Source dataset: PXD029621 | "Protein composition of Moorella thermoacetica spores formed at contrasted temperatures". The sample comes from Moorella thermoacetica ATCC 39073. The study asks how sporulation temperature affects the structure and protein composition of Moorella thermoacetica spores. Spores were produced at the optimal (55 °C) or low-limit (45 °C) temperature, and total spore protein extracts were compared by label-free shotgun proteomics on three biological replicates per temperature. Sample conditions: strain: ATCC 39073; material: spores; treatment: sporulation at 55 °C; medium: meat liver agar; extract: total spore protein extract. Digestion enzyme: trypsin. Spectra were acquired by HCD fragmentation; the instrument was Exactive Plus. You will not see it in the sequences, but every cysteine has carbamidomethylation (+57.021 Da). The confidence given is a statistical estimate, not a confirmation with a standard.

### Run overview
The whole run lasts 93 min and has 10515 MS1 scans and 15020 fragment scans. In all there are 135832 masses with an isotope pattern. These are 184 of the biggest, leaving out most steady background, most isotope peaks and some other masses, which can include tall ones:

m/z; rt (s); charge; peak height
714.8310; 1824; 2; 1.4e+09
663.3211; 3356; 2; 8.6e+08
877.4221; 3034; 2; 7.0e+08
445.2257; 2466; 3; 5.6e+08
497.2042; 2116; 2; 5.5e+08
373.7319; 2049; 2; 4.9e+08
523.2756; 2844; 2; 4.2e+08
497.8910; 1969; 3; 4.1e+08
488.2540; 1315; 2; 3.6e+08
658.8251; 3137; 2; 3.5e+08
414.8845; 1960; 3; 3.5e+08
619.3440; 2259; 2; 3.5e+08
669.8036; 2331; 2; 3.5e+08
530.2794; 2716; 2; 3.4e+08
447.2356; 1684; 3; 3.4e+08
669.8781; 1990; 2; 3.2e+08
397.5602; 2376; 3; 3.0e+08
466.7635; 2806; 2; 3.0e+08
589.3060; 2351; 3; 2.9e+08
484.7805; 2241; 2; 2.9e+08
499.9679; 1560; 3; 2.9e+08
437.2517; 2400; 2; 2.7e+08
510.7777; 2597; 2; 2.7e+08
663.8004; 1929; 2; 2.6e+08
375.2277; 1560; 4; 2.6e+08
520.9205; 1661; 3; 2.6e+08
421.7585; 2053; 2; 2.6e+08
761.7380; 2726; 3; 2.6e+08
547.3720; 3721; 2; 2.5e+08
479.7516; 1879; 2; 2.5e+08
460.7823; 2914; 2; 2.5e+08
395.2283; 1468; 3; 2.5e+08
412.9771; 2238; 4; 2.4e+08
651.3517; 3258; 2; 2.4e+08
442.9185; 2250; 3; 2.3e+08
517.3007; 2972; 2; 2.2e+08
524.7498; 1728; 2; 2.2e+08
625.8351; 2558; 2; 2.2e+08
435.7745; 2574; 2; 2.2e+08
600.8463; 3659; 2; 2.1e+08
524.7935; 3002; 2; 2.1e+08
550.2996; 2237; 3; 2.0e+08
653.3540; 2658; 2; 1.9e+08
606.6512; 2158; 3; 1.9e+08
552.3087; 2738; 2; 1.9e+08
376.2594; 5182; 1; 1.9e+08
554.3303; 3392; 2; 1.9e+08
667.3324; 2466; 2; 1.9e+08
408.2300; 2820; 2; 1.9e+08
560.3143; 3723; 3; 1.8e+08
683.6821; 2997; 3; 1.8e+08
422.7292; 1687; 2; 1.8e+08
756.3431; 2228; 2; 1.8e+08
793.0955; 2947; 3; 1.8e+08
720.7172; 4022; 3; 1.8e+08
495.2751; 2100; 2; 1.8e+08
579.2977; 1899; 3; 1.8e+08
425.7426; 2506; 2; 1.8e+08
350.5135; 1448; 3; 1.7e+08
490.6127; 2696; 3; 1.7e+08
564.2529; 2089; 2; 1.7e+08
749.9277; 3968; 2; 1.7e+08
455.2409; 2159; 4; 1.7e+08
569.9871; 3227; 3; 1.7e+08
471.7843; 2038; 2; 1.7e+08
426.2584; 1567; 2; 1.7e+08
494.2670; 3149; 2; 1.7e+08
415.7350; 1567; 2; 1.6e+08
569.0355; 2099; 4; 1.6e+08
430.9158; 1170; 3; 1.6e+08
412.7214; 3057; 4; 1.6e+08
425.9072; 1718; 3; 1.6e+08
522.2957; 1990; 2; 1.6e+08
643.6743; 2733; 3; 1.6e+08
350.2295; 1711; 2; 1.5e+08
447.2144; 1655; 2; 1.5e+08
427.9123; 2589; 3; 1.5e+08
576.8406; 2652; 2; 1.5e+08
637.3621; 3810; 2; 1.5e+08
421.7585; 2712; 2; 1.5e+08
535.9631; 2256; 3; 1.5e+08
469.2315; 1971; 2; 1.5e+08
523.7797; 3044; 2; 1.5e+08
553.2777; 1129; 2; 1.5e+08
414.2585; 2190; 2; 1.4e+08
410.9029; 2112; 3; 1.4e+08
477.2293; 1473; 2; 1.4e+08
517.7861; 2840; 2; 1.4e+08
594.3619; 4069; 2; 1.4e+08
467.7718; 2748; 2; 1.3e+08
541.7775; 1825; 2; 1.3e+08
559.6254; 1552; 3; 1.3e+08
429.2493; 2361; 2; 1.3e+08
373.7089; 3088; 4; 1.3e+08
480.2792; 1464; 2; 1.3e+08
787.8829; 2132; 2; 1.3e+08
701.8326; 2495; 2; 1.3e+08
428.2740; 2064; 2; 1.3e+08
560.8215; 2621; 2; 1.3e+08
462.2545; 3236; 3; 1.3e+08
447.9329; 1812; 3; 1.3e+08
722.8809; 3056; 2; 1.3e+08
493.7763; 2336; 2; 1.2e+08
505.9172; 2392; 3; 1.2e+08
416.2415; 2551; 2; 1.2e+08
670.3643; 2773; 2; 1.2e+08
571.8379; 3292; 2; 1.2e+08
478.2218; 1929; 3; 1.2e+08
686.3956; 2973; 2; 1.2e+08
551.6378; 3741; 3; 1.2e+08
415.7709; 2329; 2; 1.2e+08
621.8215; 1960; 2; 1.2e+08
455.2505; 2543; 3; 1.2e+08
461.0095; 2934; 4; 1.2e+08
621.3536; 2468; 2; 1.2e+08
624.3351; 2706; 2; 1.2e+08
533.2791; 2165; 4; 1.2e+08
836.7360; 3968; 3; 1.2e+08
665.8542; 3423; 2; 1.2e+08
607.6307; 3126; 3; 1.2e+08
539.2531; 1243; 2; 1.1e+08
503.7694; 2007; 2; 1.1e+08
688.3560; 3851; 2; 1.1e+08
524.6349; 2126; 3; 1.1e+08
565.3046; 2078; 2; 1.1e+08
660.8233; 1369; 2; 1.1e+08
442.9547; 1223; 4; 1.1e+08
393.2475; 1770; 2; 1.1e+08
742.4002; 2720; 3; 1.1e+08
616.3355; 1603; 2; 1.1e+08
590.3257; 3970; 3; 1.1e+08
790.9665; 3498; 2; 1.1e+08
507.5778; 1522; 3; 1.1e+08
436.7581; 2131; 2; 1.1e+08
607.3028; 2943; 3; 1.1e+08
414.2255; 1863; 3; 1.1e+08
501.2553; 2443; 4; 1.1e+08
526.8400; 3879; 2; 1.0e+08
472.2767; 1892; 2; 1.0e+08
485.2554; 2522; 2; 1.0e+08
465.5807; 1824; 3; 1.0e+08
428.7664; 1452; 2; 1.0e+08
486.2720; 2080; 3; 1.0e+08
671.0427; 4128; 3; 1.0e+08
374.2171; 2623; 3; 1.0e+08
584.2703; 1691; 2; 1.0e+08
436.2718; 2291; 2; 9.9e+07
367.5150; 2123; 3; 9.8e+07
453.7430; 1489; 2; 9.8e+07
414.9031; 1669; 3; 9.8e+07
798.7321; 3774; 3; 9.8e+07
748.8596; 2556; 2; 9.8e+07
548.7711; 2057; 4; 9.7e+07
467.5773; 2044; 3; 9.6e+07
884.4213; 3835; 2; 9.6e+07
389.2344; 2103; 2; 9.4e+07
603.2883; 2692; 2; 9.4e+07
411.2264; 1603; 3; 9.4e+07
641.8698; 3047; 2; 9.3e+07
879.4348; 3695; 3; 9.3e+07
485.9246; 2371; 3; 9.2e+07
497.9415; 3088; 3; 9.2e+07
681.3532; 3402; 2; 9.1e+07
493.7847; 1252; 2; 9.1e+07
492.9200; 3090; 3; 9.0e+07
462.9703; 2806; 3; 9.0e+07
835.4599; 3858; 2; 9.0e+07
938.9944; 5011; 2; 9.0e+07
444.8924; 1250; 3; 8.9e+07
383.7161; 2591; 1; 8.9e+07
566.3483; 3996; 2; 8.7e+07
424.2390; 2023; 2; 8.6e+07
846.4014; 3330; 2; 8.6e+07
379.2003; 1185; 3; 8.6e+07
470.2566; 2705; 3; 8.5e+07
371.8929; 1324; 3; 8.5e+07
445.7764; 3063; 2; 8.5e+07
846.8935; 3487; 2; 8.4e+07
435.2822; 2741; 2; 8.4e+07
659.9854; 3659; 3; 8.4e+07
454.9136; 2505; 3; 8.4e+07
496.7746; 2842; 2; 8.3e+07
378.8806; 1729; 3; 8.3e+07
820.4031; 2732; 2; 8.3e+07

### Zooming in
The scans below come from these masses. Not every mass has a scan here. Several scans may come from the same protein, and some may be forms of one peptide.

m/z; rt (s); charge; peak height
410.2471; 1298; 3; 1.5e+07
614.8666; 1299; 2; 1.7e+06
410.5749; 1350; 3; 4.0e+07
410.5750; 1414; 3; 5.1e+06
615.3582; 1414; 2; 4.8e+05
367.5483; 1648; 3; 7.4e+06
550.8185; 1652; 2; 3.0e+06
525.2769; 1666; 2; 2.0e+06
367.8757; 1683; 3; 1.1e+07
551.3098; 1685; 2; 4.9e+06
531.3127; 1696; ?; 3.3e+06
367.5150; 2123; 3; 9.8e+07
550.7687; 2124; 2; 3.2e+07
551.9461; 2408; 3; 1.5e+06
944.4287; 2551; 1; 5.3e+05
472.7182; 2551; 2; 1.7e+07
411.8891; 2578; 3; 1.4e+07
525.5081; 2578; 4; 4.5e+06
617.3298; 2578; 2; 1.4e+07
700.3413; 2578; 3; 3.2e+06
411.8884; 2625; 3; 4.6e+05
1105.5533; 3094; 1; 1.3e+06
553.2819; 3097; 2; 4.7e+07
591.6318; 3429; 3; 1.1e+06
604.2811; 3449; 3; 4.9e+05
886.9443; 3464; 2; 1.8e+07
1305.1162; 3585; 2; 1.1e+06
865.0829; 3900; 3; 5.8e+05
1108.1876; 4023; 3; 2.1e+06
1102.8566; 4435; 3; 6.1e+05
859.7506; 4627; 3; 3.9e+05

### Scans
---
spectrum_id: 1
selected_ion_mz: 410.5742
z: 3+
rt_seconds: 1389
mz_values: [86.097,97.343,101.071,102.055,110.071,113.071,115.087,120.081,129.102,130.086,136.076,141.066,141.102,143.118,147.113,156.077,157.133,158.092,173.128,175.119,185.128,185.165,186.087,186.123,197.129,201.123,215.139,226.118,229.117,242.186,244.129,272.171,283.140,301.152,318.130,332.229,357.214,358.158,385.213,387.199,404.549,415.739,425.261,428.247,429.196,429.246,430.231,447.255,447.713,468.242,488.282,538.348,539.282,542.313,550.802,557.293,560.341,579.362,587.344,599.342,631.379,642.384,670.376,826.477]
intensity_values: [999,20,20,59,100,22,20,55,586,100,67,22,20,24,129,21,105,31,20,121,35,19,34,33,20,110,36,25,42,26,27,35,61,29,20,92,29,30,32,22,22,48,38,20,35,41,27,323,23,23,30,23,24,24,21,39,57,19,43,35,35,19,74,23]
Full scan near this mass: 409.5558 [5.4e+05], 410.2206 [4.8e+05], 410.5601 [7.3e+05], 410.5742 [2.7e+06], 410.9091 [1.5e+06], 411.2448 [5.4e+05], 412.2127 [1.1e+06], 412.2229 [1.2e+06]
Peptide call: LKDLEAIN[Deamidated]GKK
Probability correct: 0.98
From: Pyruvate, phosphate dikinase (Moth_0607, Q2RKV2)
Matched peaks: y1 at 147.113, y3 at 332.229, y4 at 447.255, y5 at 560.341, y6 at 631.379, b2 at 242.186, b3 at 357.214, b5 at 599.342, b6 at 670.376, b10^2 at 542.313, y1-18 at 129.102, y1-17 at 130.086, y4-18 at 429.246, y4-17 at 430.231, y8-18^2 at 428.247, a6 at 642.384, internal-AI-28 at 157.133, internal-AI at 185.128, internal-GK at 186.123, internal-DL-28 at 201.123, internal-DL at 229.117, internal-KD at 244.129, internal-N[Deamidated]GK at 301.152, internal-DLE at 358.158, internal-DLEA at 429.196, L/I immonium at 86.097, E immonium at 102.055

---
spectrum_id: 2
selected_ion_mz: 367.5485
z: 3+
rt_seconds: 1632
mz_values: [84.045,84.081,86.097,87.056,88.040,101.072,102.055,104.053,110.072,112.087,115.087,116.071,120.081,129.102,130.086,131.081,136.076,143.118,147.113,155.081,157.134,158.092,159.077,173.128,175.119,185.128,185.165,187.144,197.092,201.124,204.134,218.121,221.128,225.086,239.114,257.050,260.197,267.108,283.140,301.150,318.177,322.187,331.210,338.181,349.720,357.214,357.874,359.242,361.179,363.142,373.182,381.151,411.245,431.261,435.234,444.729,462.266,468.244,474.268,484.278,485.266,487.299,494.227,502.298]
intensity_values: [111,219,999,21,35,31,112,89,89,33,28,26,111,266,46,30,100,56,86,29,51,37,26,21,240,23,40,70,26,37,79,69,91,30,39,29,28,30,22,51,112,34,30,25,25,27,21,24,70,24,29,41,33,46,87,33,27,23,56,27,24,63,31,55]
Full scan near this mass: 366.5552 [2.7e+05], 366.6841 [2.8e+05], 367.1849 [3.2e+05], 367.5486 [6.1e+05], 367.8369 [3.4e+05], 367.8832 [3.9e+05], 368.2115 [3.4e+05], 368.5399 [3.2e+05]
Relative to scan 1, the neutral mass is about 129.08 Da lighter. Shared peaks include that scan's b3 and y1. Moved by the same mass: that scan's y4 to 318.177 (y3 here), y5 to 431.261 (y4 here), y6 to 502.298 (y5 here).
Peptide call: LKDLEAINGK
Probability correct: 0.99
From: Pyruvate, phosphate dikinase (Moth_0607, Q2RKV2)
Matched peaks: y1 at 147.113, y2 at 204.134, y3 at 318.177, y4 at 431.261, y5 at 502.298, b3 at 357.214, y1-18 at 129.102, y1-17 at 130.086, y3-17 at 301.150, E-18 immonium at 84.045, K-17 immonium at 84.081, L/I immonium at 86.097, N immonium at 87.056, D immonium at 88.040, E immonium at 102.055

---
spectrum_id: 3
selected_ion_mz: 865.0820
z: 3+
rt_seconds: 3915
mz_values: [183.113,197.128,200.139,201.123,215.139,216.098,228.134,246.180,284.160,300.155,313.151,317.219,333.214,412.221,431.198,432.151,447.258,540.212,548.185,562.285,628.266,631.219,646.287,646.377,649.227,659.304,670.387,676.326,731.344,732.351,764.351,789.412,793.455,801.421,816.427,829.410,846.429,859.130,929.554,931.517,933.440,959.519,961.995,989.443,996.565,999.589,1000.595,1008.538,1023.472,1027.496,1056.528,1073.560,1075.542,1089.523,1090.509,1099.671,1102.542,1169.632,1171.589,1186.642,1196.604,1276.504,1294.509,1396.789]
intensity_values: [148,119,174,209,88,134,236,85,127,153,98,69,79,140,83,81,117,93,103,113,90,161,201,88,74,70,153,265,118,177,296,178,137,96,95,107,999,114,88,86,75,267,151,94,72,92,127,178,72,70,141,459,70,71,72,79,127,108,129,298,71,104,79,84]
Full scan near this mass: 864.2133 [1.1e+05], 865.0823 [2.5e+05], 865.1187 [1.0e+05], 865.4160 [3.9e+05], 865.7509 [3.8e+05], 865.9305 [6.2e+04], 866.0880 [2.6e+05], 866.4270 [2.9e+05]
Peptide call: SGAPVSM[Oxidation]PGMM[Oxidation]DTILNLGLNDNSVK
Probability correct: 0.50
Other contenders: SGAPVSM[Oxidation]PGM[Oxidation]MDTILNLGLNDNSVK (0.45)
Localization is not certain.
From: Pyruvate, phosphate dikinase (Moth_0607, Q2RKV2)
Matched peaks under the best match: y2 at 246.180, y3 at 333.214, y4 at 447.258, y5 at 562.285, y6 at 676.326, y7 at 789.412, y8 at 846.429, y9 at 959.519, y10 at 1073.560, y11 at 1186.642, b3 at 216.098, b4 at 313.151, b5 at 412.221, b7 at 646.287, b13 at 1294.509, y6-17 at 659.304, y8-17 at 829.410, y10-17 at 1056.528, y11-17 at 1169.632, b13-18 at 1276.504, internal-PV at 197.128, internal-LN-28 at 200.139, internal-TI at 215.139, internal-LN at 228.134, internal-PVS at 284.160, internal-PVSM[Oxidation] at 431.198, internal-PGMM[Oxidation]D at 548.185

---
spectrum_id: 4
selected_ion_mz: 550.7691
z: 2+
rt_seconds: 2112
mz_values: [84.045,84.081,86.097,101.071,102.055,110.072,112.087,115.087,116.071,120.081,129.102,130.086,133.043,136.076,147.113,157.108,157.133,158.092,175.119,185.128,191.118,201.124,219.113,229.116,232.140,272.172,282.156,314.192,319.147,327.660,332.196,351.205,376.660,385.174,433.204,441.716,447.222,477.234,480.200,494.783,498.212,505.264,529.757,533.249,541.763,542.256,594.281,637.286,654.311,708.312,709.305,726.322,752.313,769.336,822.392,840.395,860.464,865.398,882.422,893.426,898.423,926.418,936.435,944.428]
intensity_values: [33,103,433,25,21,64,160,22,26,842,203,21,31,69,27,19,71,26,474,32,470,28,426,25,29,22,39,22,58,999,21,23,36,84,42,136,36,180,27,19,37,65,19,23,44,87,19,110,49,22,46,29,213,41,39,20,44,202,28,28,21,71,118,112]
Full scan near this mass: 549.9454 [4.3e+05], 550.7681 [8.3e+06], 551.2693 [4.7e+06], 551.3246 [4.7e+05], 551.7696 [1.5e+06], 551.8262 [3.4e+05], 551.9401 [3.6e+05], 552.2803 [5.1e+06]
Peptide call: FALDCYRR
Probability correct: 0.98
From: Pyruvate, phosphate dikinase (Moth_0607, Q2RKV2)
Matched peaks: y1 at 175.119, y4 at 654.311, y4^2 at 327.660, y5 at 769.336, y5^2 at 385.174, y6 at 882.422, y6^2 at 441.716, y7^2 at 477.234, b2 at 219.113, b3 at 332.196, b4 at 447.222, b7 at 926.418, y1-18 at 157.108, y1-17 at 158.092, y4-17 at 637.286, y4-17^2 at 319.147, y5-17^2 at 376.660, y6-17 at 865.398, y6-17^2 at 433.204, y7-17 at 936.435, b6-18 at 752.313, a2 at 191.118, a7 at 898.423, precursor-18^2 at 541.763, precursor-17^2 at 542.256, internal-AL-28 at 157.133, internal-AL at 185.128, internal-LD-28 at 201.124, internal-LD at 229.116, internal-CYR at 480.200, L/I immonium at 86.097, R-17 immonium at 112.087, F immonium at 120.081, C(cam) immonium at 133.043, Y immonium at 136.076

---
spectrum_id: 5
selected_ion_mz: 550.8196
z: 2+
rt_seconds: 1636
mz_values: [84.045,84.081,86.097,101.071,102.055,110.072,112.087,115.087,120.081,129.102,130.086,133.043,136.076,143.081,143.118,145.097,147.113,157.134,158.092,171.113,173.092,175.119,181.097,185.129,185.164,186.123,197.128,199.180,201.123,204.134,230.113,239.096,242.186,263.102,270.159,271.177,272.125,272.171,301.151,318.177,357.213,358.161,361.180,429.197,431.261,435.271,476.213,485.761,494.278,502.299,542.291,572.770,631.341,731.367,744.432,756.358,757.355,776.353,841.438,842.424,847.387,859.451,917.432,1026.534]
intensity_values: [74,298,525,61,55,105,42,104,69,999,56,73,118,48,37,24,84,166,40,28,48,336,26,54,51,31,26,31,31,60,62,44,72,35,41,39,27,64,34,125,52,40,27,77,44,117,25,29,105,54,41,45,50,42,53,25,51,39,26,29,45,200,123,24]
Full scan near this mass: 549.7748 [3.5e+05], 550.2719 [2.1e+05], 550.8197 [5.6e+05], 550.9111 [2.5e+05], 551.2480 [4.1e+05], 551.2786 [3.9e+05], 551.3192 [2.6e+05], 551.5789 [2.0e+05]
The same neutral mass as scan 2, at another charge and at about the same time. Shared peaks include that scan's b3, y1, y2, y3, y4 and y5.
Peptide call: LKDLEAINGK
Probability correct: 0.99
From: Pyruvate, phosphate dikinase (Moth_0607, Q2RKV2)
Matched peaks: y1 at 147.113, y2 at 204.134, y3 at 318.177, y4 at 431.261, y5 at 502.299, y6 at 631.341, y7 at 744.432, y8 at 859.451, y9^2 at 494.278, b2 at 242.186, b3 at 357.213, y1-18 at 129.102, y1-17 at 130.086, y2-18 at 186.123, y3-17 at 301.151, y8-18 at 841.438, y8-17 at 842.424, y9-17^2 at 485.761, internal-DLE at 358.161, internal-DLEA at 429.197, E-18 immonium at 84.045, K-17 immonium at 84.081, L/I immonium at 86.097, E immonium at 102.055

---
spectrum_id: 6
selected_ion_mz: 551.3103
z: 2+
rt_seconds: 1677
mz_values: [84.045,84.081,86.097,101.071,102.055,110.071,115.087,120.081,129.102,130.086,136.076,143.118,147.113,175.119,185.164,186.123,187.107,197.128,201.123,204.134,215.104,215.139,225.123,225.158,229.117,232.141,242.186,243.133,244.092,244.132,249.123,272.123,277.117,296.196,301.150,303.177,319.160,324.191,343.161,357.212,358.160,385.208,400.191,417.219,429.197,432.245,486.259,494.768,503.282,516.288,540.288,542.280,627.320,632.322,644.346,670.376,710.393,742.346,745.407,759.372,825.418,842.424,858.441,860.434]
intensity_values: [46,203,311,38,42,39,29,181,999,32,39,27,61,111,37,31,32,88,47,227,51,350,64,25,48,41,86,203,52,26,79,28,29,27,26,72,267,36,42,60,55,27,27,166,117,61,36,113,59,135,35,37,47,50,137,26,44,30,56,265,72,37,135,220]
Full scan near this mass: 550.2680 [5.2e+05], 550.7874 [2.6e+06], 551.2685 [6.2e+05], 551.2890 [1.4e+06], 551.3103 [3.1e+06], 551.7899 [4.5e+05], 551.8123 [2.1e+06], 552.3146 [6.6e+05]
Compared with scan 5, the neutral mass is about 0.98 Da heavier. The peaks in common include that scan's b2, b3, y1 and y2. Moved by the same mass: scan 5's y3 to 319.160, y4 to 432.245, y5 to 503.282, y6 to 632.322, y7 to 745.407.
Peptide call: LKDLEAIN[Deamidated]GK
Probability correct: 0.99
From: Pyruvate, phosphate dikinase (Moth_0607, Q2RKV2)
Matched peaks: y1 at 147.113, y2 at 204.134, y3 at 319.160, y4 at 432.245, y5 at 503.282, y6 at 632.322, y7 at 745.407, y8 at 860.434, y9^2 at 494.768, b2 at 242.186, b3 at 357.212, b6 at 670.376, y1-18 at 129.102, y1-17 at 130.086, y2-18 at 186.123, y2-17 at 187.107, y3-18 at 301.150, y5-17 at 486.259, y8-18 at 842.424, b2-17 at 225.158, internal-DLE at 358.160, internal-DLEA at 429.197, E-18 immonium at 84.045, K-17 immonium at 84.081, L/I immonium at 86.097, E immonium at 102.055

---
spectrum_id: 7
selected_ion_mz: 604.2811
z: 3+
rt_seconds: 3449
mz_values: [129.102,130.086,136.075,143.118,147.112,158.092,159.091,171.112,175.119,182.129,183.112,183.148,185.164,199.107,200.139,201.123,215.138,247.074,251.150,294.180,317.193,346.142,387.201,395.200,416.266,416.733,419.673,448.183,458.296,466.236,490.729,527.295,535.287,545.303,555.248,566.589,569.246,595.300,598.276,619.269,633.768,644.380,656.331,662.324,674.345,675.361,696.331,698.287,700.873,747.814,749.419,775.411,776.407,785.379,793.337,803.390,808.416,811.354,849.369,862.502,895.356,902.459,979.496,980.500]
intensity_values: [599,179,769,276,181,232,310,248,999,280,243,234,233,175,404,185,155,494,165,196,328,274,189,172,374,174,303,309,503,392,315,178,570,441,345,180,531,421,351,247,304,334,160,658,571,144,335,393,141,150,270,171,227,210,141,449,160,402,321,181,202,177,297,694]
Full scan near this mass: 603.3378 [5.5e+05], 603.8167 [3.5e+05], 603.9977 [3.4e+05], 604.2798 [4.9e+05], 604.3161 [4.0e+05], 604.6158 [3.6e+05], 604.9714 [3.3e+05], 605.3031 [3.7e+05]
Peptide call: LGQQFPEGLEEEVAAR plus a calcium ion in place of two protons (+37.947 Da), site not determined
Probability correct: 0.90
From: Pyruvate, phosphate dikinase (Moth_0607, Q2RKV2)
Matched peaks: y1 at 175.119, y3 at 317.193, y4 at 416.266, y5 at 545.303, y6 at 674.345, y7 at 803.390, y11^2 at 619.269, y15^2 at 849.369, y15^3 at 566.589, b2 at 171.112, b8 at 895.356, y1-17 at 158.092, y5-18 at 527.295, y6-18 at 656.331, y7-18 at 785.379, a2 at 143.118, precursor-18^3 at 598.276

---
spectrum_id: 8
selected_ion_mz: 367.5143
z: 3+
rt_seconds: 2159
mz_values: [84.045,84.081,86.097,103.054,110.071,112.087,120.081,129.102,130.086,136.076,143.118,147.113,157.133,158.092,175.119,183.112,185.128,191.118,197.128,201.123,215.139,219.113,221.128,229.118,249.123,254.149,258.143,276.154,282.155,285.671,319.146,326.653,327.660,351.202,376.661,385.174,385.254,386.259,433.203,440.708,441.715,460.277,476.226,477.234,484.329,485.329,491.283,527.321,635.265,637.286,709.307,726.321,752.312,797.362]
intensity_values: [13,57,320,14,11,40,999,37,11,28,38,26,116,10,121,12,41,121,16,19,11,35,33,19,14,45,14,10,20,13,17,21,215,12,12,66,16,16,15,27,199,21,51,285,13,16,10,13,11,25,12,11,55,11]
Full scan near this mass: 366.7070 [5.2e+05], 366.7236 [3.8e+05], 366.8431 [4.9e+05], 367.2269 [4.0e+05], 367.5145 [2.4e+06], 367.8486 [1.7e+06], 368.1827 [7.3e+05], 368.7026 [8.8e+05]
The same neutral mass as scan 4, in a different charge state. Shared peaks include that scan's b2, y1, y4^2, y5^2, y6^2 and y7^2.
Peptide call: FALDCYRR
Probability correct: 0.99
From: Pyruvate, phosphate dikinase (Moth_0607, Q2RKV2)
Matched peaks: y1 at 175.119, y4^2 at 327.660, y5^2 at 385.174, y6^2 at 441.715, y7^2 at 477.234, b2 at 219.113, y1-17 at 158.092, y4-17 at 637.286, y4-17^2 at 319.146, y5-17^2 at 376.661, y6-17^2 at 433.203, b6-18 at 752.312, a2 at 191.118, internal-AL-28 at 157.133, internal-AL at 185.128, internal-LD-28 at 201.123, internal-LD at 229.118, L/I immonium at 86.097, R-17 immonium at 112.087, F immonium at 120.081, Y immonium at 136.076

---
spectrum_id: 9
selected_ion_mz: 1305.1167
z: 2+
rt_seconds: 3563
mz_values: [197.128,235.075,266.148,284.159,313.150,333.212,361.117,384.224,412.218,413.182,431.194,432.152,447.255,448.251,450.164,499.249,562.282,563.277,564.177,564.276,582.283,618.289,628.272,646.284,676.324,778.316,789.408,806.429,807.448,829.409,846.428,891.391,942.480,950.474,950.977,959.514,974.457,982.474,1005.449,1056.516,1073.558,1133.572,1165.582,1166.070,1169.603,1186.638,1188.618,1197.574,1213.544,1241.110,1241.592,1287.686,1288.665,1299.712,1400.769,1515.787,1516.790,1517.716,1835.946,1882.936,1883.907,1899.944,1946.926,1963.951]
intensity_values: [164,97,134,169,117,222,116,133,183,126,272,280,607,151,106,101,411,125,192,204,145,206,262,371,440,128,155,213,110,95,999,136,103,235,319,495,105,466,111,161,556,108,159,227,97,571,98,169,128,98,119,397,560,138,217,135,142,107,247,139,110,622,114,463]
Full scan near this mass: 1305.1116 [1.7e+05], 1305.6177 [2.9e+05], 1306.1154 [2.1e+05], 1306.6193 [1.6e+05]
Peptide call: SGAPVSM[Oxidation]PGMM[Dioxidation]DTILNLGLNDNSVK
Probability correct: 0.50
Other contenders: SGAPVSM[Oxidation]PGM[Dioxidation]MDTILNLGLNDNSVK (0.35)
Localization is not certain.
From: Pyruvate, phosphate dikinase (Moth_0607, Q2RKV2)
Matched peaks under the best match: y3 at 333.212, y4 at 447.255, y5 at 562.282, y6 at 676.324, y7 at 789.408, y8 at 846.428, y9 at 959.514, y10 at 1073.558, y11 at 1186.638, y12 at 1299.712, y13 at 1400.769, y14 at 1515.787, y18 at 1963.951, y18^2 at 982.474, y22^2 at 1197.574, b4 at 313.150, b5 at 412.218, b6 at 499.249, b7 at 646.284, y8-17 at 829.409, y9-17 at 942.480, y11-17 at 1169.603, y18-17 at 1946.926, b7-64 at 582.283, b7-18 at 628.272, a5 at 384.224, a7 at 618.289, internal-PV at 197.128, internal-SM[Oxidation] at 235.075, internal-PVS-18 at 266.148, internal-PVS at 284.159, internal-PVSM[Oxidation] at 431.194, internal-PGMM[Dioxidation]D at 564.177, y14+i at 1516.790

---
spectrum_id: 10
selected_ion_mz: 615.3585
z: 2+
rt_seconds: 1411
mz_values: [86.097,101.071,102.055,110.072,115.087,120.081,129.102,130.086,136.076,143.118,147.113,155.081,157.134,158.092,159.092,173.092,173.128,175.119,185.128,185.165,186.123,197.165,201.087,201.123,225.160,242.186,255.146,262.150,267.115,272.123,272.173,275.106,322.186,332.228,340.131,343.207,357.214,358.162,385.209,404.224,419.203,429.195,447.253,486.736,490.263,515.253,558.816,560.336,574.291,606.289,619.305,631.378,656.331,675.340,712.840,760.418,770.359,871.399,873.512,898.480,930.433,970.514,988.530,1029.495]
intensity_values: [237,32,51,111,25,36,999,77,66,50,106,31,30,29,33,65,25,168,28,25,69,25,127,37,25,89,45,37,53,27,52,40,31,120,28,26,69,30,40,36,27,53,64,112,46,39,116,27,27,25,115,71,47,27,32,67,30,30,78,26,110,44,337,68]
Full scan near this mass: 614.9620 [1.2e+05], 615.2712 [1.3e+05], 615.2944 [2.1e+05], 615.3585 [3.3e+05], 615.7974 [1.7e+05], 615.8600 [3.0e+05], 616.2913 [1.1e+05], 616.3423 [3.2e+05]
The same neutral mass as scan 1, at another charge and at about the same time. The peaks in common include scan 1's b2, b3, y1, y3, y4, y5 and y6.
Peptide call: LKDLEAIN[Deamidated]GKK
Probability correct: 0.99
From: Pyruvate, phosphate dikinase (Moth_0607, Q2RKV2)
Matched peaks: y1 at 147.113, y3 at 332.228, y4 at 447.253, y5 at 560.336, y6 at 631.378, y7 at 760.418, y8 at 873.512, y9 at 988.530, y10^2 at 558.816, b2 at 242.186, b3 at 357.214, b8 at 898.480, y1-18 at 129.102, y1-17 at 130.086, y9-18 at 970.514, b2-17 at 225.160, internal-DLE at 358.162, internal-DLEA at 429.195, L/I immonium at 86.097, E immonium at 102.055

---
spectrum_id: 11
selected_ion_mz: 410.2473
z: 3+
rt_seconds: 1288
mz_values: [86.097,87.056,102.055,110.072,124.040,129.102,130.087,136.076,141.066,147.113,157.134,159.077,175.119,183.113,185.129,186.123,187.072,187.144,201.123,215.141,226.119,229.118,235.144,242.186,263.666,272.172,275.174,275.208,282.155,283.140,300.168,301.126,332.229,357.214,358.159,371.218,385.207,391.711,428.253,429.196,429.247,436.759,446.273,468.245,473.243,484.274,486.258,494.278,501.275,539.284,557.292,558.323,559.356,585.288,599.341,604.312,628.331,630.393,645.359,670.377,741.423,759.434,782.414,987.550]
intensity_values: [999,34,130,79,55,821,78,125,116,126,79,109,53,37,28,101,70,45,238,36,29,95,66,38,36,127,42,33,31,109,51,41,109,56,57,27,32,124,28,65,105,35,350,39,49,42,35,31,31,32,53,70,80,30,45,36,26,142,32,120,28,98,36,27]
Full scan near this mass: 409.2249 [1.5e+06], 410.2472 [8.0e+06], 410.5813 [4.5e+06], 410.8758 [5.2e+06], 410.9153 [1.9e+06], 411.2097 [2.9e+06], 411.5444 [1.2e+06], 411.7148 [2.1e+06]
Relative to scan 1, the neutral mass is about 0.98 Da lighter. Recurring here: scan 1's b2, b3, b5, b6, y1 and y3. Moved by the same mass: scan 1's y4 to 446.273, y5 to 559.356, y6 to 630.393.
Peptide call: LKDLEAINGKK
Probability correct: 0.99
From: Pyruvate, phosphate dikinase (Moth_0607, Q2RKV2)
Matched peaks: y1 at 147.113, y2 at 275.208, y3 at 332.229, y4 at 446.273, y5 at 559.356, y6 at 630.393, y7 at 759.434, y8^2 at 436.759, y9 at 987.550, y9^2 at 494.278, y10^2 at 558.323, b2 at 242.186, b3 at 357.214, b5 at 599.341, b6 at 670.377, y1-18 at 129.102, y1-17 at 130.087, y4-17 at 429.247, y7-18 at 741.423, y7-18^2 at 371.218, y8-17^2 at 428.253, internal-AI-28 at 157.134, internal-AI at 185.129, internal-GK at 186.123, internal-DL-28 at 201.123, internal-DL at 229.118, internal-NGK at 300.168, internal-DLE at 358.159, internal-DLEA at 429.196, internal-KDLE at 486.258, L/I immonium at 86.097, N immonium at 87.056, E immonium at 102.055

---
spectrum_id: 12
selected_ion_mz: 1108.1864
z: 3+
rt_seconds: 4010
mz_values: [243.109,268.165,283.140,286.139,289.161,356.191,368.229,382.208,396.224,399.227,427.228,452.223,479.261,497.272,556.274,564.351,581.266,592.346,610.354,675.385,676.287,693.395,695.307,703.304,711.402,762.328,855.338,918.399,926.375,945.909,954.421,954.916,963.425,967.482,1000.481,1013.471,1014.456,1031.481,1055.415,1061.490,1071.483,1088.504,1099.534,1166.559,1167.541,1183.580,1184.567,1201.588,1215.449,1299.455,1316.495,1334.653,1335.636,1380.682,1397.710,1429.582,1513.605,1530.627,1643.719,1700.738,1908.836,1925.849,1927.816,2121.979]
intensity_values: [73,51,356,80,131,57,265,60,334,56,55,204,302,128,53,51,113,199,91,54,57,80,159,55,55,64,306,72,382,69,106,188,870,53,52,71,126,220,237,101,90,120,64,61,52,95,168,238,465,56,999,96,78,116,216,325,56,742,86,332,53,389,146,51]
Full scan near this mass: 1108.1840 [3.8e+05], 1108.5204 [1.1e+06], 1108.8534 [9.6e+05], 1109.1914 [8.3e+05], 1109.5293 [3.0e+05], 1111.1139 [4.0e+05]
Peptide call: GANLAEM[Oxidation]TNIGLPVPQGITITCEACNEYNR
Probability correct: 0.99
From: Pyruvate, phosphate dikinase (Moth_0607, Q2RKV2)
Matched peaks: y2 at 289.161, y3 at 452.223, y4 at 581.266, y5 at 695.307, y6 at 855.338, y7 at 926.375, y8 at 1055.415, y9 at 1215.449, y10 at 1316.495, y11 at 1429.582, y12 at 1530.627, y13 at 1643.719, y14 at 1700.738, y16 at 1925.849, y16^2 at 963.425, y18 at 2121.979, y18^2 at 1061.490, b3 at 243.109, b4 at 356.191, b5 at 427.228, b6 at 556.274, b7 at 703.304, b9 at 918.399, b10 at 1031.481, b11 at 1088.504, b12 at 1201.588, b14 at 1397.710, y10-17 at 1299.455, y12-17 at 1513.605, y16-17 at 1908.836, y16-18^2 at 954.421, y16-17^2 at 954.916, b10-64 at 967.482, b10-18 at 1013.471, b10-17 at 1014.456, b11-17 at 1071.483, b12-18 at 1183.580, b12-17 at 1184.567, b14-17 at 1380.682, internal-GLP at 268.165, internal-PQG at 283.140, internal-VPQG at 382.208, internal-PQGI at 396.224, internal-PVPQG at 479.261, internal-PQGIT at 497.272, internal-PVPQGI at 592.346, internal-PQGITI at 610.354

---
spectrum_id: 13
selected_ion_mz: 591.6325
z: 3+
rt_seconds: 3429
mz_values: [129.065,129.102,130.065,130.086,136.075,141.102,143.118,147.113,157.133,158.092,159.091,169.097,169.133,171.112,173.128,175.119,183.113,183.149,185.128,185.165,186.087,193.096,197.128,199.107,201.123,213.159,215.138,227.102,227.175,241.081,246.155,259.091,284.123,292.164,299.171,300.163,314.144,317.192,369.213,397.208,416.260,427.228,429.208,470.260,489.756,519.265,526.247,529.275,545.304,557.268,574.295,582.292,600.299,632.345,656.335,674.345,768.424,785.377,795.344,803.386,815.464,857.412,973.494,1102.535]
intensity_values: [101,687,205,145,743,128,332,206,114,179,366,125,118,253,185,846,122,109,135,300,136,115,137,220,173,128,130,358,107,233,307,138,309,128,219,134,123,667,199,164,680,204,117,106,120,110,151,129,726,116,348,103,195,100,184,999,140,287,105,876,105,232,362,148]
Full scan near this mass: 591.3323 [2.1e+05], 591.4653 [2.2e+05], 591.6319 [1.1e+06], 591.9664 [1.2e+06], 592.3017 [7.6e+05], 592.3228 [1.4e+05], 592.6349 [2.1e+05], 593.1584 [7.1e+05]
Compared with scan 7, this peptide measures about 37.95 Da lighter. Recurring here: scan 7's b2, y1, y3, y4, y5, y6 and y7. Moved by the same mass, divided by the ion's charge: scan 7's b8 to 857.412, y11^2 to 600.299.
Peptide call: LGQQFPEGLEEEVAAR
Probability correct: 0.99
From: Pyruvate, phosphate dikinase (Moth_0607, Q2RKV2)
Matched peaks: y1 at 175.119, y2 at 246.155, y3 at 317.192, y4 at 416.260, y5 at 545.304, y6 at 674.345, y7 at 803.386, y9 at 973.494, y10 at 1102.535, y11^2 at 600.299, b2 at 171.112, b3 at 299.171, b4 at 427.228, b5 at 574.295, b8 at 857.412, y1-17 at 158.092, y3-17 at 300.163, y6-18 at 656.335, y7-18 at 785.377, b5-17 at 557.268, a2 at 143.118, internal-GQ at 186.087, internal-PE-28 at 199.107, internal-PE at 227.102, internal-EE-18 at 241.081, internal-EE at 259.091, internal-PEG at 284.123, internal-GQQ at 314.144, internal-PEGL at 397.208, internal-PEGLE at 526.247

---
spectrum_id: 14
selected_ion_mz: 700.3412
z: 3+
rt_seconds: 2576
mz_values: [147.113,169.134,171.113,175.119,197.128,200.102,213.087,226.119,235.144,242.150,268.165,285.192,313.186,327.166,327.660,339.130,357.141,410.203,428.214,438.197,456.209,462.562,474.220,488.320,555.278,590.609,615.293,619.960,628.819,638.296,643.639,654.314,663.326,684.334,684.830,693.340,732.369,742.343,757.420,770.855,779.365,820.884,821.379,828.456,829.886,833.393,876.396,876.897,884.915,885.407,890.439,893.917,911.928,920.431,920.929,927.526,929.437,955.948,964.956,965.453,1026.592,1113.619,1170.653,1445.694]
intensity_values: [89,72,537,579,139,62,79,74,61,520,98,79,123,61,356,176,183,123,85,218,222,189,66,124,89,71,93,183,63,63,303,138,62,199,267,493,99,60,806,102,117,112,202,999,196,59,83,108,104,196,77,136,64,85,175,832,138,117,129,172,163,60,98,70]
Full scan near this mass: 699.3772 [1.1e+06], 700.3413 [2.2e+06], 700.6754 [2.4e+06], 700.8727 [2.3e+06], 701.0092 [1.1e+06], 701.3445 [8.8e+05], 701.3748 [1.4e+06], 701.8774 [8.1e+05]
Relative to scan 4, this peptide measures about 998.48 Da heavier. Shared peaks include scan 4's y1, y4 and y4^2. Moved by the same mass: that scan's b4 to 1445.694 (b14 here).
Peptide call: GLAAQTGDERFALDCYRR
Probability correct: 0.99
From: Pyruvate, phosphate dikinase (Moth_0607, Q2RKV2)
Matched peaks: y1 at 175.119, y4 at 654.314, y4^2 at 327.660, y9^2 at 628.819, y10^2 at 693.340, y12^2 at 779.365, y13^2 at 829.886, y14^2 at 893.917, y15^2 at 929.437, y15^3 at 619.960, y16^2 at 964.956, y16^3 at 643.639, b2 at 171.113, b3 at 242.150, b4 at 313.186, b14 at 1445.694, y10-18^2 at 684.334, y10-17^2 at 684.830, y11-17^2 at 742.343, y12-17^2 at 770.855, y13-18^2 at 820.884, y13-17^2 at 821.379, y14-17^2 at 885.407, y15-18^2 at 920.431, y15-17^2 at 920.929, y16-18^2 at 955.948, b16-17^2 at 876.396, a4 at 285.192, internal-AQ at 200.102, b16-17^2+i at 876.897, y16^2+i at 965.453

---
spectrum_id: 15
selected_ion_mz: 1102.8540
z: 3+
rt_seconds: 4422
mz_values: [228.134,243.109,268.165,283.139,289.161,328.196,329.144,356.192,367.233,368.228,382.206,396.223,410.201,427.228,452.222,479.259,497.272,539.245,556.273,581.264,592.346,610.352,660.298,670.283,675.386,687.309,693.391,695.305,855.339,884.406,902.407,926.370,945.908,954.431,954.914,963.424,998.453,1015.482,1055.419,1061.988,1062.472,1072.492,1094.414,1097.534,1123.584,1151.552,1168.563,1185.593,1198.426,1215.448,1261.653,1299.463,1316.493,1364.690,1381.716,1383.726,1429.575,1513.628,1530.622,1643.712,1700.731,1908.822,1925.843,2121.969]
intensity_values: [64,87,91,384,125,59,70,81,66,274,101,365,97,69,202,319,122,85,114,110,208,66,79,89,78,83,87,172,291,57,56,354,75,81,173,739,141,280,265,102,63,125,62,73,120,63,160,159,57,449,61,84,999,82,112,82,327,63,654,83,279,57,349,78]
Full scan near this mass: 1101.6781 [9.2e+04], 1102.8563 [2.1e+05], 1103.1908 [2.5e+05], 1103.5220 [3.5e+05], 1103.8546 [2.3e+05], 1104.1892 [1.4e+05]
Relative to scan 12, the neutral mass is about 16.00 Da lighter. The peaks in common include that scan's y10, y11, y12, y13, y14, y16, y16^2 and y18. Moved by the same mass: scan 12's b7 to 687.309, b9 to 902.407, b10 to 1015.482, b11 to 1072.492, b12 to 1185.593.
Peptide call: GANLAEMTNIGLPVPQGITITCEACNEYNR
Probability correct: 0.99
From: Pyruvate, phosphate dikinase (Moth_0607, Q2RKV2)
Matched peaks: y2 at 289.161, y3 at 452.222, y4 at 581.264, y5 at 695.305, y6 at 855.339, y7 at 926.370, y8 at 1055.419, y9 at 1215.448, y10 at 1316.493, y11 at 1429.575, y12 at 1530.622, y13 at 1643.712, y14 at 1700.731, y16 at 1925.843, y16^2 at 963.424, y18 at 2121.969, b3 at 243.109, b4 at 356.192, b5 at 427.228, b6 at 556.273, b7 at 687.309, b9 at 902.407, b10 at 1015.482, b11 at 1072.492, b12 at 1185.593, b14 at 1381.716, y9-17 at 1198.426, y10-17 at 1299.463, y16-17 at 1908.822, y16-18^2 at 954.431, y16-17^2 at 954.914, b5-17 at 410.201, b6-17 at 539.245, b7-17 at 670.283, b10-17 at 998.453, b12-17 at 1168.563, b14-17 at 1364.690, a4 at 328.196, internal-NL at 228.134, internal-GLP at 268.165, internal-PQG at 283.139, internal-GLPV at 367.233, internal-VPQG at 382.206, internal-PQGI at 396.223, internal-PVPQG at 479.259, internal-PQGIT at 497.272, internal-PVPQGI at 592.346, internal-PQGITI at 610.352

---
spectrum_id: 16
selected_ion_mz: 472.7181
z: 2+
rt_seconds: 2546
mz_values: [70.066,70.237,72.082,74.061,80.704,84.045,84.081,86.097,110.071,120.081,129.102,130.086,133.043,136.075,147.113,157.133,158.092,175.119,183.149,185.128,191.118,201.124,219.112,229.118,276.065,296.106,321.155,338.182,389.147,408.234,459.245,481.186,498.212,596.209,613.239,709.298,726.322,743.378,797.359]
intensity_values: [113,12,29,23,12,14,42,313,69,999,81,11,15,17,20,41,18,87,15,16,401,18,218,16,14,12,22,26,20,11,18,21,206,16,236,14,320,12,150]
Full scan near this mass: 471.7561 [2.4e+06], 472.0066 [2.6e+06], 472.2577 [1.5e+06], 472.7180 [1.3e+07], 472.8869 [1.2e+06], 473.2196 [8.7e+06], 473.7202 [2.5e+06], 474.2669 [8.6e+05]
Against scan 4, the neutral mass is about 156.10 Da lighter. The peaks in common include scan 4's b2 and y1. Shifted by that mass: scan 4's y4 to 498.212 (y3 here), y5 to 613.239 (y4 here), y6 to 726.322 (y5 here).
Peptide call: FALDCYR
Probability correct: 0.99
From: Pyruvate, phosphate dikinase (Moth_0607, Q2RKV2)
Matched peaks: y1 at 175.119, y2 at 338.182, y3 at 498.212, y4 at 613.239, y5 at 726.322, y6 at 797.359, b2 at 219.112, y1-17 at 158.092, y2-17 at 321.155, y3-17 at 481.186, y4-17 at 596.209, y5-17 at 709.298, a2 at 191.118, internal-AL-28 at 157.133, internal-AL at 185.128, internal-LD-28 at 201.124, internal-LD at 229.118, internal-DC at 276.065, internal-LDC at 389.147, L/I immonium at 86.097, F immonium at 120.081, C(cam) immonium at 133.043, Y immonium at 136.075

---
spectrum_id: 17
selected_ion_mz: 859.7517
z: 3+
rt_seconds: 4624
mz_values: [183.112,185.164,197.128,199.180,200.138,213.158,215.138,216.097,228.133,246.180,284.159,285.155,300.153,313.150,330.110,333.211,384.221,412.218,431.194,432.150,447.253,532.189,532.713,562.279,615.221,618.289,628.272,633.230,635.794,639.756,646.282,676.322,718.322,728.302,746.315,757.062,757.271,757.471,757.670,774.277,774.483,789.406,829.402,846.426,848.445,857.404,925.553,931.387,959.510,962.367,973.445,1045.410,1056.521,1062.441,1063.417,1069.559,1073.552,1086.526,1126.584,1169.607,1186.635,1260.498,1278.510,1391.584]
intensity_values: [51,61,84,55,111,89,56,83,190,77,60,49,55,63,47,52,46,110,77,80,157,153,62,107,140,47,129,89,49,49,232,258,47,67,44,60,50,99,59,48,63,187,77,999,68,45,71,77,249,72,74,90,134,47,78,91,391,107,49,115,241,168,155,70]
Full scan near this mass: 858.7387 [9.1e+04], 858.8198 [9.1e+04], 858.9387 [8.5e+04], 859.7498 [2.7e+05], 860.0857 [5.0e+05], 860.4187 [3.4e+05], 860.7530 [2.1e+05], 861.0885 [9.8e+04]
Peptide call: SGAPVSM[Oxidation]PGMMDTILNLGLNDNSVK
Probability correct: 0.99
From: Pyruvate, phosphate dikinase (Moth_0607, Q2RKV2)
Matched peaks: y2 at 246.180, y3 at 333.211, y4 at 447.253, y5 at 562.279, y6 at 676.322, y7 at 789.406, y8 at 846.426, y9 at 959.510, y10 at 1073.552, y11 at 1186.635, b3 at 216.097, b4 at 313.150, b5 at 412.218, b7 at 646.282, b10 at 931.387, b11 at 1062.441, b13 at 1278.510, b14 at 1391.584, y8-17 at 829.402, y10-17 at 1056.521, y11-17 at 1169.607, b7-18 at 628.272, b13-18 at 1260.498, a4 at 285.155, a5 at 384.221, a7 at 618.289, internal-PV at 197.128, internal-LN-28 at 200.138, internal-TI at 215.138, internal-LN at 228.133, internal-PVS at 284.159, internal-PVSM[Oxidation] at 431.194, internal-PGMMD at 532.189, internal-PGMMDT at 633.230

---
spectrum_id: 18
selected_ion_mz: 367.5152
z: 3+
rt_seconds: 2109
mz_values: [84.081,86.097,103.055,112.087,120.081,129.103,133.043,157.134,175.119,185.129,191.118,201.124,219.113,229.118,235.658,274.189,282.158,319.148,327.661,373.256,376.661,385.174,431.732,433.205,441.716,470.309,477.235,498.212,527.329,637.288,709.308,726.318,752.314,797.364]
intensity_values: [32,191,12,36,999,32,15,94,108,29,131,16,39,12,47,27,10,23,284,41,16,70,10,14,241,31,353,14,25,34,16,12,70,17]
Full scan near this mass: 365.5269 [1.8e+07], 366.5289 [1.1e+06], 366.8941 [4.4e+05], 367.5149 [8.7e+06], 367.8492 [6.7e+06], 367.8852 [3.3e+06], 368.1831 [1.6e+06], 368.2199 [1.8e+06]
Same neutral mass as scan 4, at another charge and at about the same time. Recurring here: that scan's b2, y1, y4^2, y5^2, y6^2 and y7^2.
Peptide call: FALDCYRR
Probability correct: 0.99
From: Pyruvate, phosphate dikinase (Moth_0607, Q2RKV2)
Matched peaks: y1 at 175.119, y4^2 at 327.661, y5^2 at 385.174, y6^2 at 441.716, y7^2 at 477.235, b2 at 219.113, y4-17 at 637.288, y4-17^2 at 319.148, y5-17^2 at 376.661, y6-17^2 at 433.205, b6-18 at 752.314, a2 at 191.118, internal-AL-28 at 157.134, internal-AL at 185.129, internal-LD-28 at 201.124, internal-LD at 229.118, L/I immonium at 86.097, R-17 immonium at 112.087, F immonium at 120.081, C(cam) immonium at 133.043

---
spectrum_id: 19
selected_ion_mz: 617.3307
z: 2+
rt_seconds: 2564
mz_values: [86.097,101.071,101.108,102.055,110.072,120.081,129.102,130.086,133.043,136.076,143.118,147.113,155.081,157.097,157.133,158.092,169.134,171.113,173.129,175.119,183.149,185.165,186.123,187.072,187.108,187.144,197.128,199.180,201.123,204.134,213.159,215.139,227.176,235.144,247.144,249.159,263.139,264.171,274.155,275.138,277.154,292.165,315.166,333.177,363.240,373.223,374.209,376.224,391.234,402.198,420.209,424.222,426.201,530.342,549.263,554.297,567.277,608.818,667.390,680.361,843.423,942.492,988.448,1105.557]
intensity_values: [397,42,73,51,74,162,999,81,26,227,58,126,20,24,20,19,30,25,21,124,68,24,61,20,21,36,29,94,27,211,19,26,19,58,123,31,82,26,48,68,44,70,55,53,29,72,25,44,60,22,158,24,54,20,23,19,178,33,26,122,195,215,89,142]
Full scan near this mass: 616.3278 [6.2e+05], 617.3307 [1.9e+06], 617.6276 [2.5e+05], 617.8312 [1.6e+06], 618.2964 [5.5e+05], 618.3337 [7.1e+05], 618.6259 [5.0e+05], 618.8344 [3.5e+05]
Peptide call: KYVYLFSEGK
Probability correct: 0.99
From: Pyruvate, phosphate dikinase (Moth_0607, Q2RKV2)
Matched peaks: y1 at 147.113, y2 at 204.134, y3 at 333.177, y4 at 420.209, y5 at 567.277, y6 at 680.361, y7 at 843.423, y8 at 942.492, y9 at 1105.557, b2 at 292.165, b3 at 391.234, b4 at 554.297, y1-18 at 129.102, y1-17 at 130.086, y2-18 at 186.123, y2-17 at 187.108, y3-18 at 315.166, y4-18 at 402.198, y5-18 at 549.263, b2-18 at 274.155, b2-17 at 275.138, b3-18 at 373.223, b3-17 at 374.209, a1 at 101.108, a2 at 264.171, a3 at 363.240, precursor-17^2 at 608.818, internal-EG at 187.072, internal-YV-28 at 235.144, internal-YL-28 at 249.159, internal-YV at 263.139, internal-YL at 277.154, internal-VYL at 376.224, internal-YLF at 424.222, internal-YVY at 426.201, L/I immonium at 86.097, E immonium at 102.055, F immonium at 120.081, Y immonium at 136.076

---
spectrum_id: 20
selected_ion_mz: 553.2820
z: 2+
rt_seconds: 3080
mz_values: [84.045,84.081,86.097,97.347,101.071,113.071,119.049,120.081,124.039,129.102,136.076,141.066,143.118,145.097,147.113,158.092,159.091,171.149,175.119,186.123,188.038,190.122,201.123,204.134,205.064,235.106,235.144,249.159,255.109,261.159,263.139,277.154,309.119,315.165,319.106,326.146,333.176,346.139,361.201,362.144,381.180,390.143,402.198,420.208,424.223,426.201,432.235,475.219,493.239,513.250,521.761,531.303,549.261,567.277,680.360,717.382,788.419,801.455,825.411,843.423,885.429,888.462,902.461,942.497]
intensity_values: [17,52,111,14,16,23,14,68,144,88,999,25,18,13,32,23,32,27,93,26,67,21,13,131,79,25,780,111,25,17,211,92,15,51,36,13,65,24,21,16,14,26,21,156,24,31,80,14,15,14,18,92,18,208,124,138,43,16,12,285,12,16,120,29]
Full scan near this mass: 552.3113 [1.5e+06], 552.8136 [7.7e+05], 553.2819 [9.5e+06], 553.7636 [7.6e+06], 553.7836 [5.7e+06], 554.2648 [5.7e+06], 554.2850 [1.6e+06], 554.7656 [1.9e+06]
Against scan 19, the neutral mass is about 128.10 Da lighter. Recurring here: that scan's y1, y2, y3, y4, y5, y6, y7 and y8. Moved by the same mass: scan 19's b3 to 263.139 (b2 here), b4 to 426.201 (b3 here).
Peptide call: YVYLFSEGK
Probability correct: 0.99
From: Pyruvate, phosphate dikinase (Moth_0607, Q2RKV2)
Matched peaks: y1 at 147.113, y2 at 204.134, y3 at 333.176, y4 at 420.208, y5 at 567.277, y6 at 680.360, y7 at 843.423, y8 at 942.497, b2 at 263.139, b3 at 426.201, y1-18 at 129.102, y2-18 at 186.123, y3-18 at 315.165, y4-18 at 402.198, y5-18 at 549.261, y7-18 at 825.411, a2 at 235.144, internal-FS at 235.106, internal-YL-28 at 249.159, internal-LF at 261.159, internal-YL at 277.154, internal-YLF at 424.223, E-18 immonium at 84.045, K-17 immonium at 84.081, L/I immonium at 86.097, F immonium at 120.081, Y immonium at 136.076

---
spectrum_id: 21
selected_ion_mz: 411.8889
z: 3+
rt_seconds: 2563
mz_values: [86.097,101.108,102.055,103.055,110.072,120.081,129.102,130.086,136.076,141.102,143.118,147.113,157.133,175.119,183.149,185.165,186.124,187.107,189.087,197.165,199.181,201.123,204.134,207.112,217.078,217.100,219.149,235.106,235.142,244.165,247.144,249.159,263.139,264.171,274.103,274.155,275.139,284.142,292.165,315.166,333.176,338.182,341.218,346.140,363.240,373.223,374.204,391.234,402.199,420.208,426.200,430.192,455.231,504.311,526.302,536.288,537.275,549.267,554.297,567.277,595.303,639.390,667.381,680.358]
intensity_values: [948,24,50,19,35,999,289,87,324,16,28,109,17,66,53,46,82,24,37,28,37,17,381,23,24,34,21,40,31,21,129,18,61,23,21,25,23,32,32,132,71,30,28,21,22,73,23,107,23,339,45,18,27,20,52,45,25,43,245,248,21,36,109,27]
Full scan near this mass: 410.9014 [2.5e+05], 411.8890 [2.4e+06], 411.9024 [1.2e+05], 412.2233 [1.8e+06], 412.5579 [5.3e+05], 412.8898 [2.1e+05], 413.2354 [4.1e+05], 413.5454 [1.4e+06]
Same neutral mass as scan 19, in a different charge state and at about the same time. Recurring here: that scan's b3, b4, y1, y2, y3, y4, y5 and y6.
Peptide call: KYVYLFSEGK
Probability correct: 0.99
From: Pyruvate, phosphate dikinase (Moth_0607, Q2RKV2)
Matched peaks: y1 at 147.113, y2 at 204.134, y3 at 333.176, y4 at 420.208, y5 at 567.277, y5^2 at 284.142, y6 at 680.358, b2 at 292.165, b3 at 391.234, b4 at 554.297, b5 at 667.381, y1-18 at 129.102, y1-17 at 130.086, y2-18 at 186.124, y2-17 at 187.107, y3-18 at 315.166, y4-18 at 402.199, y5-18 at 549.267, b2-18 at 274.155, b2-17 at 275.139, b3-18 at 373.223, b3-17 at 374.204, b4-18 at 536.288, b4-17 at 537.275, a1 at 101.108, a2 at 264.171, a3 at 363.240, a4 at 526.302, a5 at 639.390, internal-FS-28 at 207.112, internal-FS at 235.106, internal-YV-28 at 235.142, internal-YV at 263.139, internal-SEG at 274.103, internal-YVY at 426.200, L/I immonium at 86.097, E immonium at 102.055, F immonium at 120.081, Y immonium at 136.076

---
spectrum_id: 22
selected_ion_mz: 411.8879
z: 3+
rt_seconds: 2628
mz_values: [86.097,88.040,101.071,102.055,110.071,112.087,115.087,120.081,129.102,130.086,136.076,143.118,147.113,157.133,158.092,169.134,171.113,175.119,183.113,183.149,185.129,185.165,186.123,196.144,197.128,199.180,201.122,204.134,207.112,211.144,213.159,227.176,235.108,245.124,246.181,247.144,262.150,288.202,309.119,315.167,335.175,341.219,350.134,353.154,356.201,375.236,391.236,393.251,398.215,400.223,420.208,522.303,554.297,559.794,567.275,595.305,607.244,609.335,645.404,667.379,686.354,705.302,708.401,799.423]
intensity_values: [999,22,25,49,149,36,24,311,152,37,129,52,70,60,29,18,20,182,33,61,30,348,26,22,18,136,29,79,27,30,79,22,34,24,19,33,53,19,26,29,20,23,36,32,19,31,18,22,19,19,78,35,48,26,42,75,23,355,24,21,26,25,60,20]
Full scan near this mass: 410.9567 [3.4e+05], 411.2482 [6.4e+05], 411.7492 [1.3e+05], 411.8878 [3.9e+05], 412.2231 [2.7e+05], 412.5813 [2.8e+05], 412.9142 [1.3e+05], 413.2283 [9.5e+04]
The same precursor as scan 21. The peaks in common include that scan's b3, b4, b5, y1, y2, y4 and y5.
Peptide call: KYVYLFSEGK
Probability correct: 0.99
From: Pyruvate, phosphate dikinase (Moth_0607, Q2RKV2)
Matched peaks: y1 at 147.113, y2 at 204.134, y4 at 420.208, y5 at 567.275, b3 at 391.236, b4 at 554.297, b5 at 667.379, y1-18 at 129.102, y1-17 at 130.086, y2-18 at 186.123, y3-18 at 315.167, internal-FS-28 at 207.112, internal-FS at 235.108, L/I immonium at 86.097, E immonium at 102.055, F immonium at 120.081, Y immonium at 136.076
Likely interfering peptide: LVSFISR (2+, m/z 411.25): y1 at 175.119, b2 at 213.159, y2 at 262.150, y3 at 375.236, y4 at 522.303, y5 at 609.335, y6 at 708.401

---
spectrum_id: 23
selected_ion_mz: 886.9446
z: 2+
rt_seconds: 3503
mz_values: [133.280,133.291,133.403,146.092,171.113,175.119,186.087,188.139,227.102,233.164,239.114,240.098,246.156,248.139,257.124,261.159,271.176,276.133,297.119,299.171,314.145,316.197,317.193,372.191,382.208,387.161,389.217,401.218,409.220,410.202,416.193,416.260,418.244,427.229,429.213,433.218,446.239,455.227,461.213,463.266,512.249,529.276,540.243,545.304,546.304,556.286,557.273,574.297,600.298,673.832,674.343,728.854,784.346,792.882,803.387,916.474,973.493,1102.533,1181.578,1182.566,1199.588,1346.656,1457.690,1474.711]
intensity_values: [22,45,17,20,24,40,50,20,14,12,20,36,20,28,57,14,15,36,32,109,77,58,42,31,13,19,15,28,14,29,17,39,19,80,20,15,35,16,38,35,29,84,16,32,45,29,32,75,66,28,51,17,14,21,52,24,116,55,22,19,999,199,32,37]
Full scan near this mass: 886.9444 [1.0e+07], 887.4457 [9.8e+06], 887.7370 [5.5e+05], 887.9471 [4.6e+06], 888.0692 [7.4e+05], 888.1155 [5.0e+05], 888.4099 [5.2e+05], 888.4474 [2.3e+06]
The same neutral mass as scan 13, at another charge. Recurring here: scan 13's y3, y4, y5, y6, y7, y9, y10 and y11^2.
Peptide call: LGQQFPEGLEEEVAAR
Probability correct: 0.99
From: Pyruvate, phosphate dikinase (Moth_0607, Q2RKV2)
Matched peaks: y1 at 175.119, y2 at 246.156, y3 at 317.193, y4 at 416.260, y5 at 545.304, y6 at 674.343, y7 at 803.387, y8 at 916.474, y9 at 973.493, y10 at 1102.533, y11 at 1199.588, y11^2 at 600.298, y12 at 1346.656, y12^2 at 673.832, y13 at 1474.711, b2 at 171.113, b3 at 299.171, b4 at 427.229, b5 at 574.297, y11-18 at 1181.578, y11-17 at 1182.566, y13-17 at 1457.690, y13-18^2 at 728.854, y14-18^2 at 792.882, b4-18 at 409.220, b4-17 at 410.202, b5-18 at 556.286, b5-17 at 557.273, a3 at 271.176, a5 at 546.304, internal-GQ at 186.087, internal-PE at 227.102, internal-QF-28 at 248.139, internal-QQ at 257.124, internal-QF at 276.133, internal-GQQ at 314.145, internal-GQQF at 461.213

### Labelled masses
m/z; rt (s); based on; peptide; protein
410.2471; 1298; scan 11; LKDLEAINGKK; Pyruvate, phosphate dikinase (Q2RKV2)
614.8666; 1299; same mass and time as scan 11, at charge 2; LKDLEAINGKK; Pyruvate, phosphate dikinase (Q2RKV2)
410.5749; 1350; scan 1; LKDLEAIN[Deamidated]GKK; Pyruvate, phosphate dikinase (Q2RKV2)
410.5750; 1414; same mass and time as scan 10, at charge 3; LKDLEAIN[Deamidated]GKK; Pyruvate, phosphate dikinase (Q2RKV2)
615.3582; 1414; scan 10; LKDLEAIN[Deamidated]GKK; Pyruvate, phosphate dikinase (Q2RKV2)
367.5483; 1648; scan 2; LKDLEAINGK; Pyruvate, phosphate dikinase (Q2RKV2)
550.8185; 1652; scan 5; LKDLEAINGK; Pyruvate, phosphate dikinase (Q2RKV2)
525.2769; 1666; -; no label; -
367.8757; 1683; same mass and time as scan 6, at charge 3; LKDLEAIN[Deamidated]GK; Pyruvate, phosphate dikinase (Q2RKV2)
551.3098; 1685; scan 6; LKDLEAIN[Deamidated]GK; Pyruvate, phosphate dikinase (Q2RKV2)
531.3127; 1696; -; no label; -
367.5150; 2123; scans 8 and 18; FALDCYRR; Pyruvate, phosphate dikinase (Q2RKV2)
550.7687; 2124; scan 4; FALDCYRR; Pyruvate, phosphate dikinase (Q2RKV2)
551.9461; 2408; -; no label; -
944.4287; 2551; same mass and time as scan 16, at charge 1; FALDCYR; Pyruvate, phosphate dikinase (Q2RKV2)
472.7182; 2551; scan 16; FALDCYR; Pyruvate, phosphate dikinase (Q2RKV2)
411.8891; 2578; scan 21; KYVYLFSEGK; Pyruvate, phosphate dikinase (Q2RKV2)
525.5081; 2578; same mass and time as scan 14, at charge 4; GLAAQTGDERFALDCYRR; Pyruvate, phosphate dikinase (Q2RKV2)
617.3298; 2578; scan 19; KYVYLFSEGK; Pyruvate, phosphate dikinase (Q2RKV2)
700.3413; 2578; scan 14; GLAAQTGDERFALDCYRR; Pyruvate, phosphate dikinase (Q2RKV2)
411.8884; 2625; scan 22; KYVYLFSEGK; Pyruvate, phosphate dikinase (Q2RKV2)
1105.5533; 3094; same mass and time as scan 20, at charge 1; YVYLFSEGK; Pyruvate, phosphate dikinase (Q2RKV2)
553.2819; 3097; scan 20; YVYLFSEGK; Pyruvate, phosphate dikinase (Q2RKV2)
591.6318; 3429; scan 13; LGQQFPEGLEEEVAAR; Pyruvate, phosphate dikinase (Q2RKV2)
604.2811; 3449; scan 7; LGQQFPEGLEEEVAAR with a calcium ion in place of two protons (+37.947 Da) (unlocalised); Pyruvate, phosphate dikinase (Q2RKV2)
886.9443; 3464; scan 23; LGQQFPEGLEEEVAAR; Pyruvate, phosphate dikinase (Q2RKV2)
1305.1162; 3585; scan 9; SGAPVSM[Oxidation]PGMM[Dioxidation]DTILNLGLNDNSVK (site uncertain); Pyruvate, phosphate dikinase (Q2RKV2)
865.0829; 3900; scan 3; SGAPVSM[Oxidation]PGMM[Oxidation]DTILNLGLNDNSVK (site uncertain); Pyruvate, phosphate dikinase (Q2RKV2)
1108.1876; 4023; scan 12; GANLAEM[Oxidation]TNIGLPVPQGITITCEACNEYNR; Pyruvate, phosphate dikinase (Q2RKV2)
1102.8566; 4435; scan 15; GANLAEMTNIGLPVPQGITITCEACNEYNR; Pyruvate, phosphate dikinase (Q2RKV2)
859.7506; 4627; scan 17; SGAPVSM[Oxidation]PGMMDTILNLGLNDNSVK; Pyruvate, phosphate dikinase (Q2RKV2)

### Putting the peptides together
- Scans 1, 2, 3, 4, 5, 6, 7, 8, 9, 10, 11, 12, 13, 14, 15, 16, 17, 18, 19, 20, 21, 22 and 23: 10 peptides of Pyruvate, phosphate dikinase (Moth_0607, Q2RKV2). These scans cover residues 5-14, 25-81 and 95-137 of its 884 residues.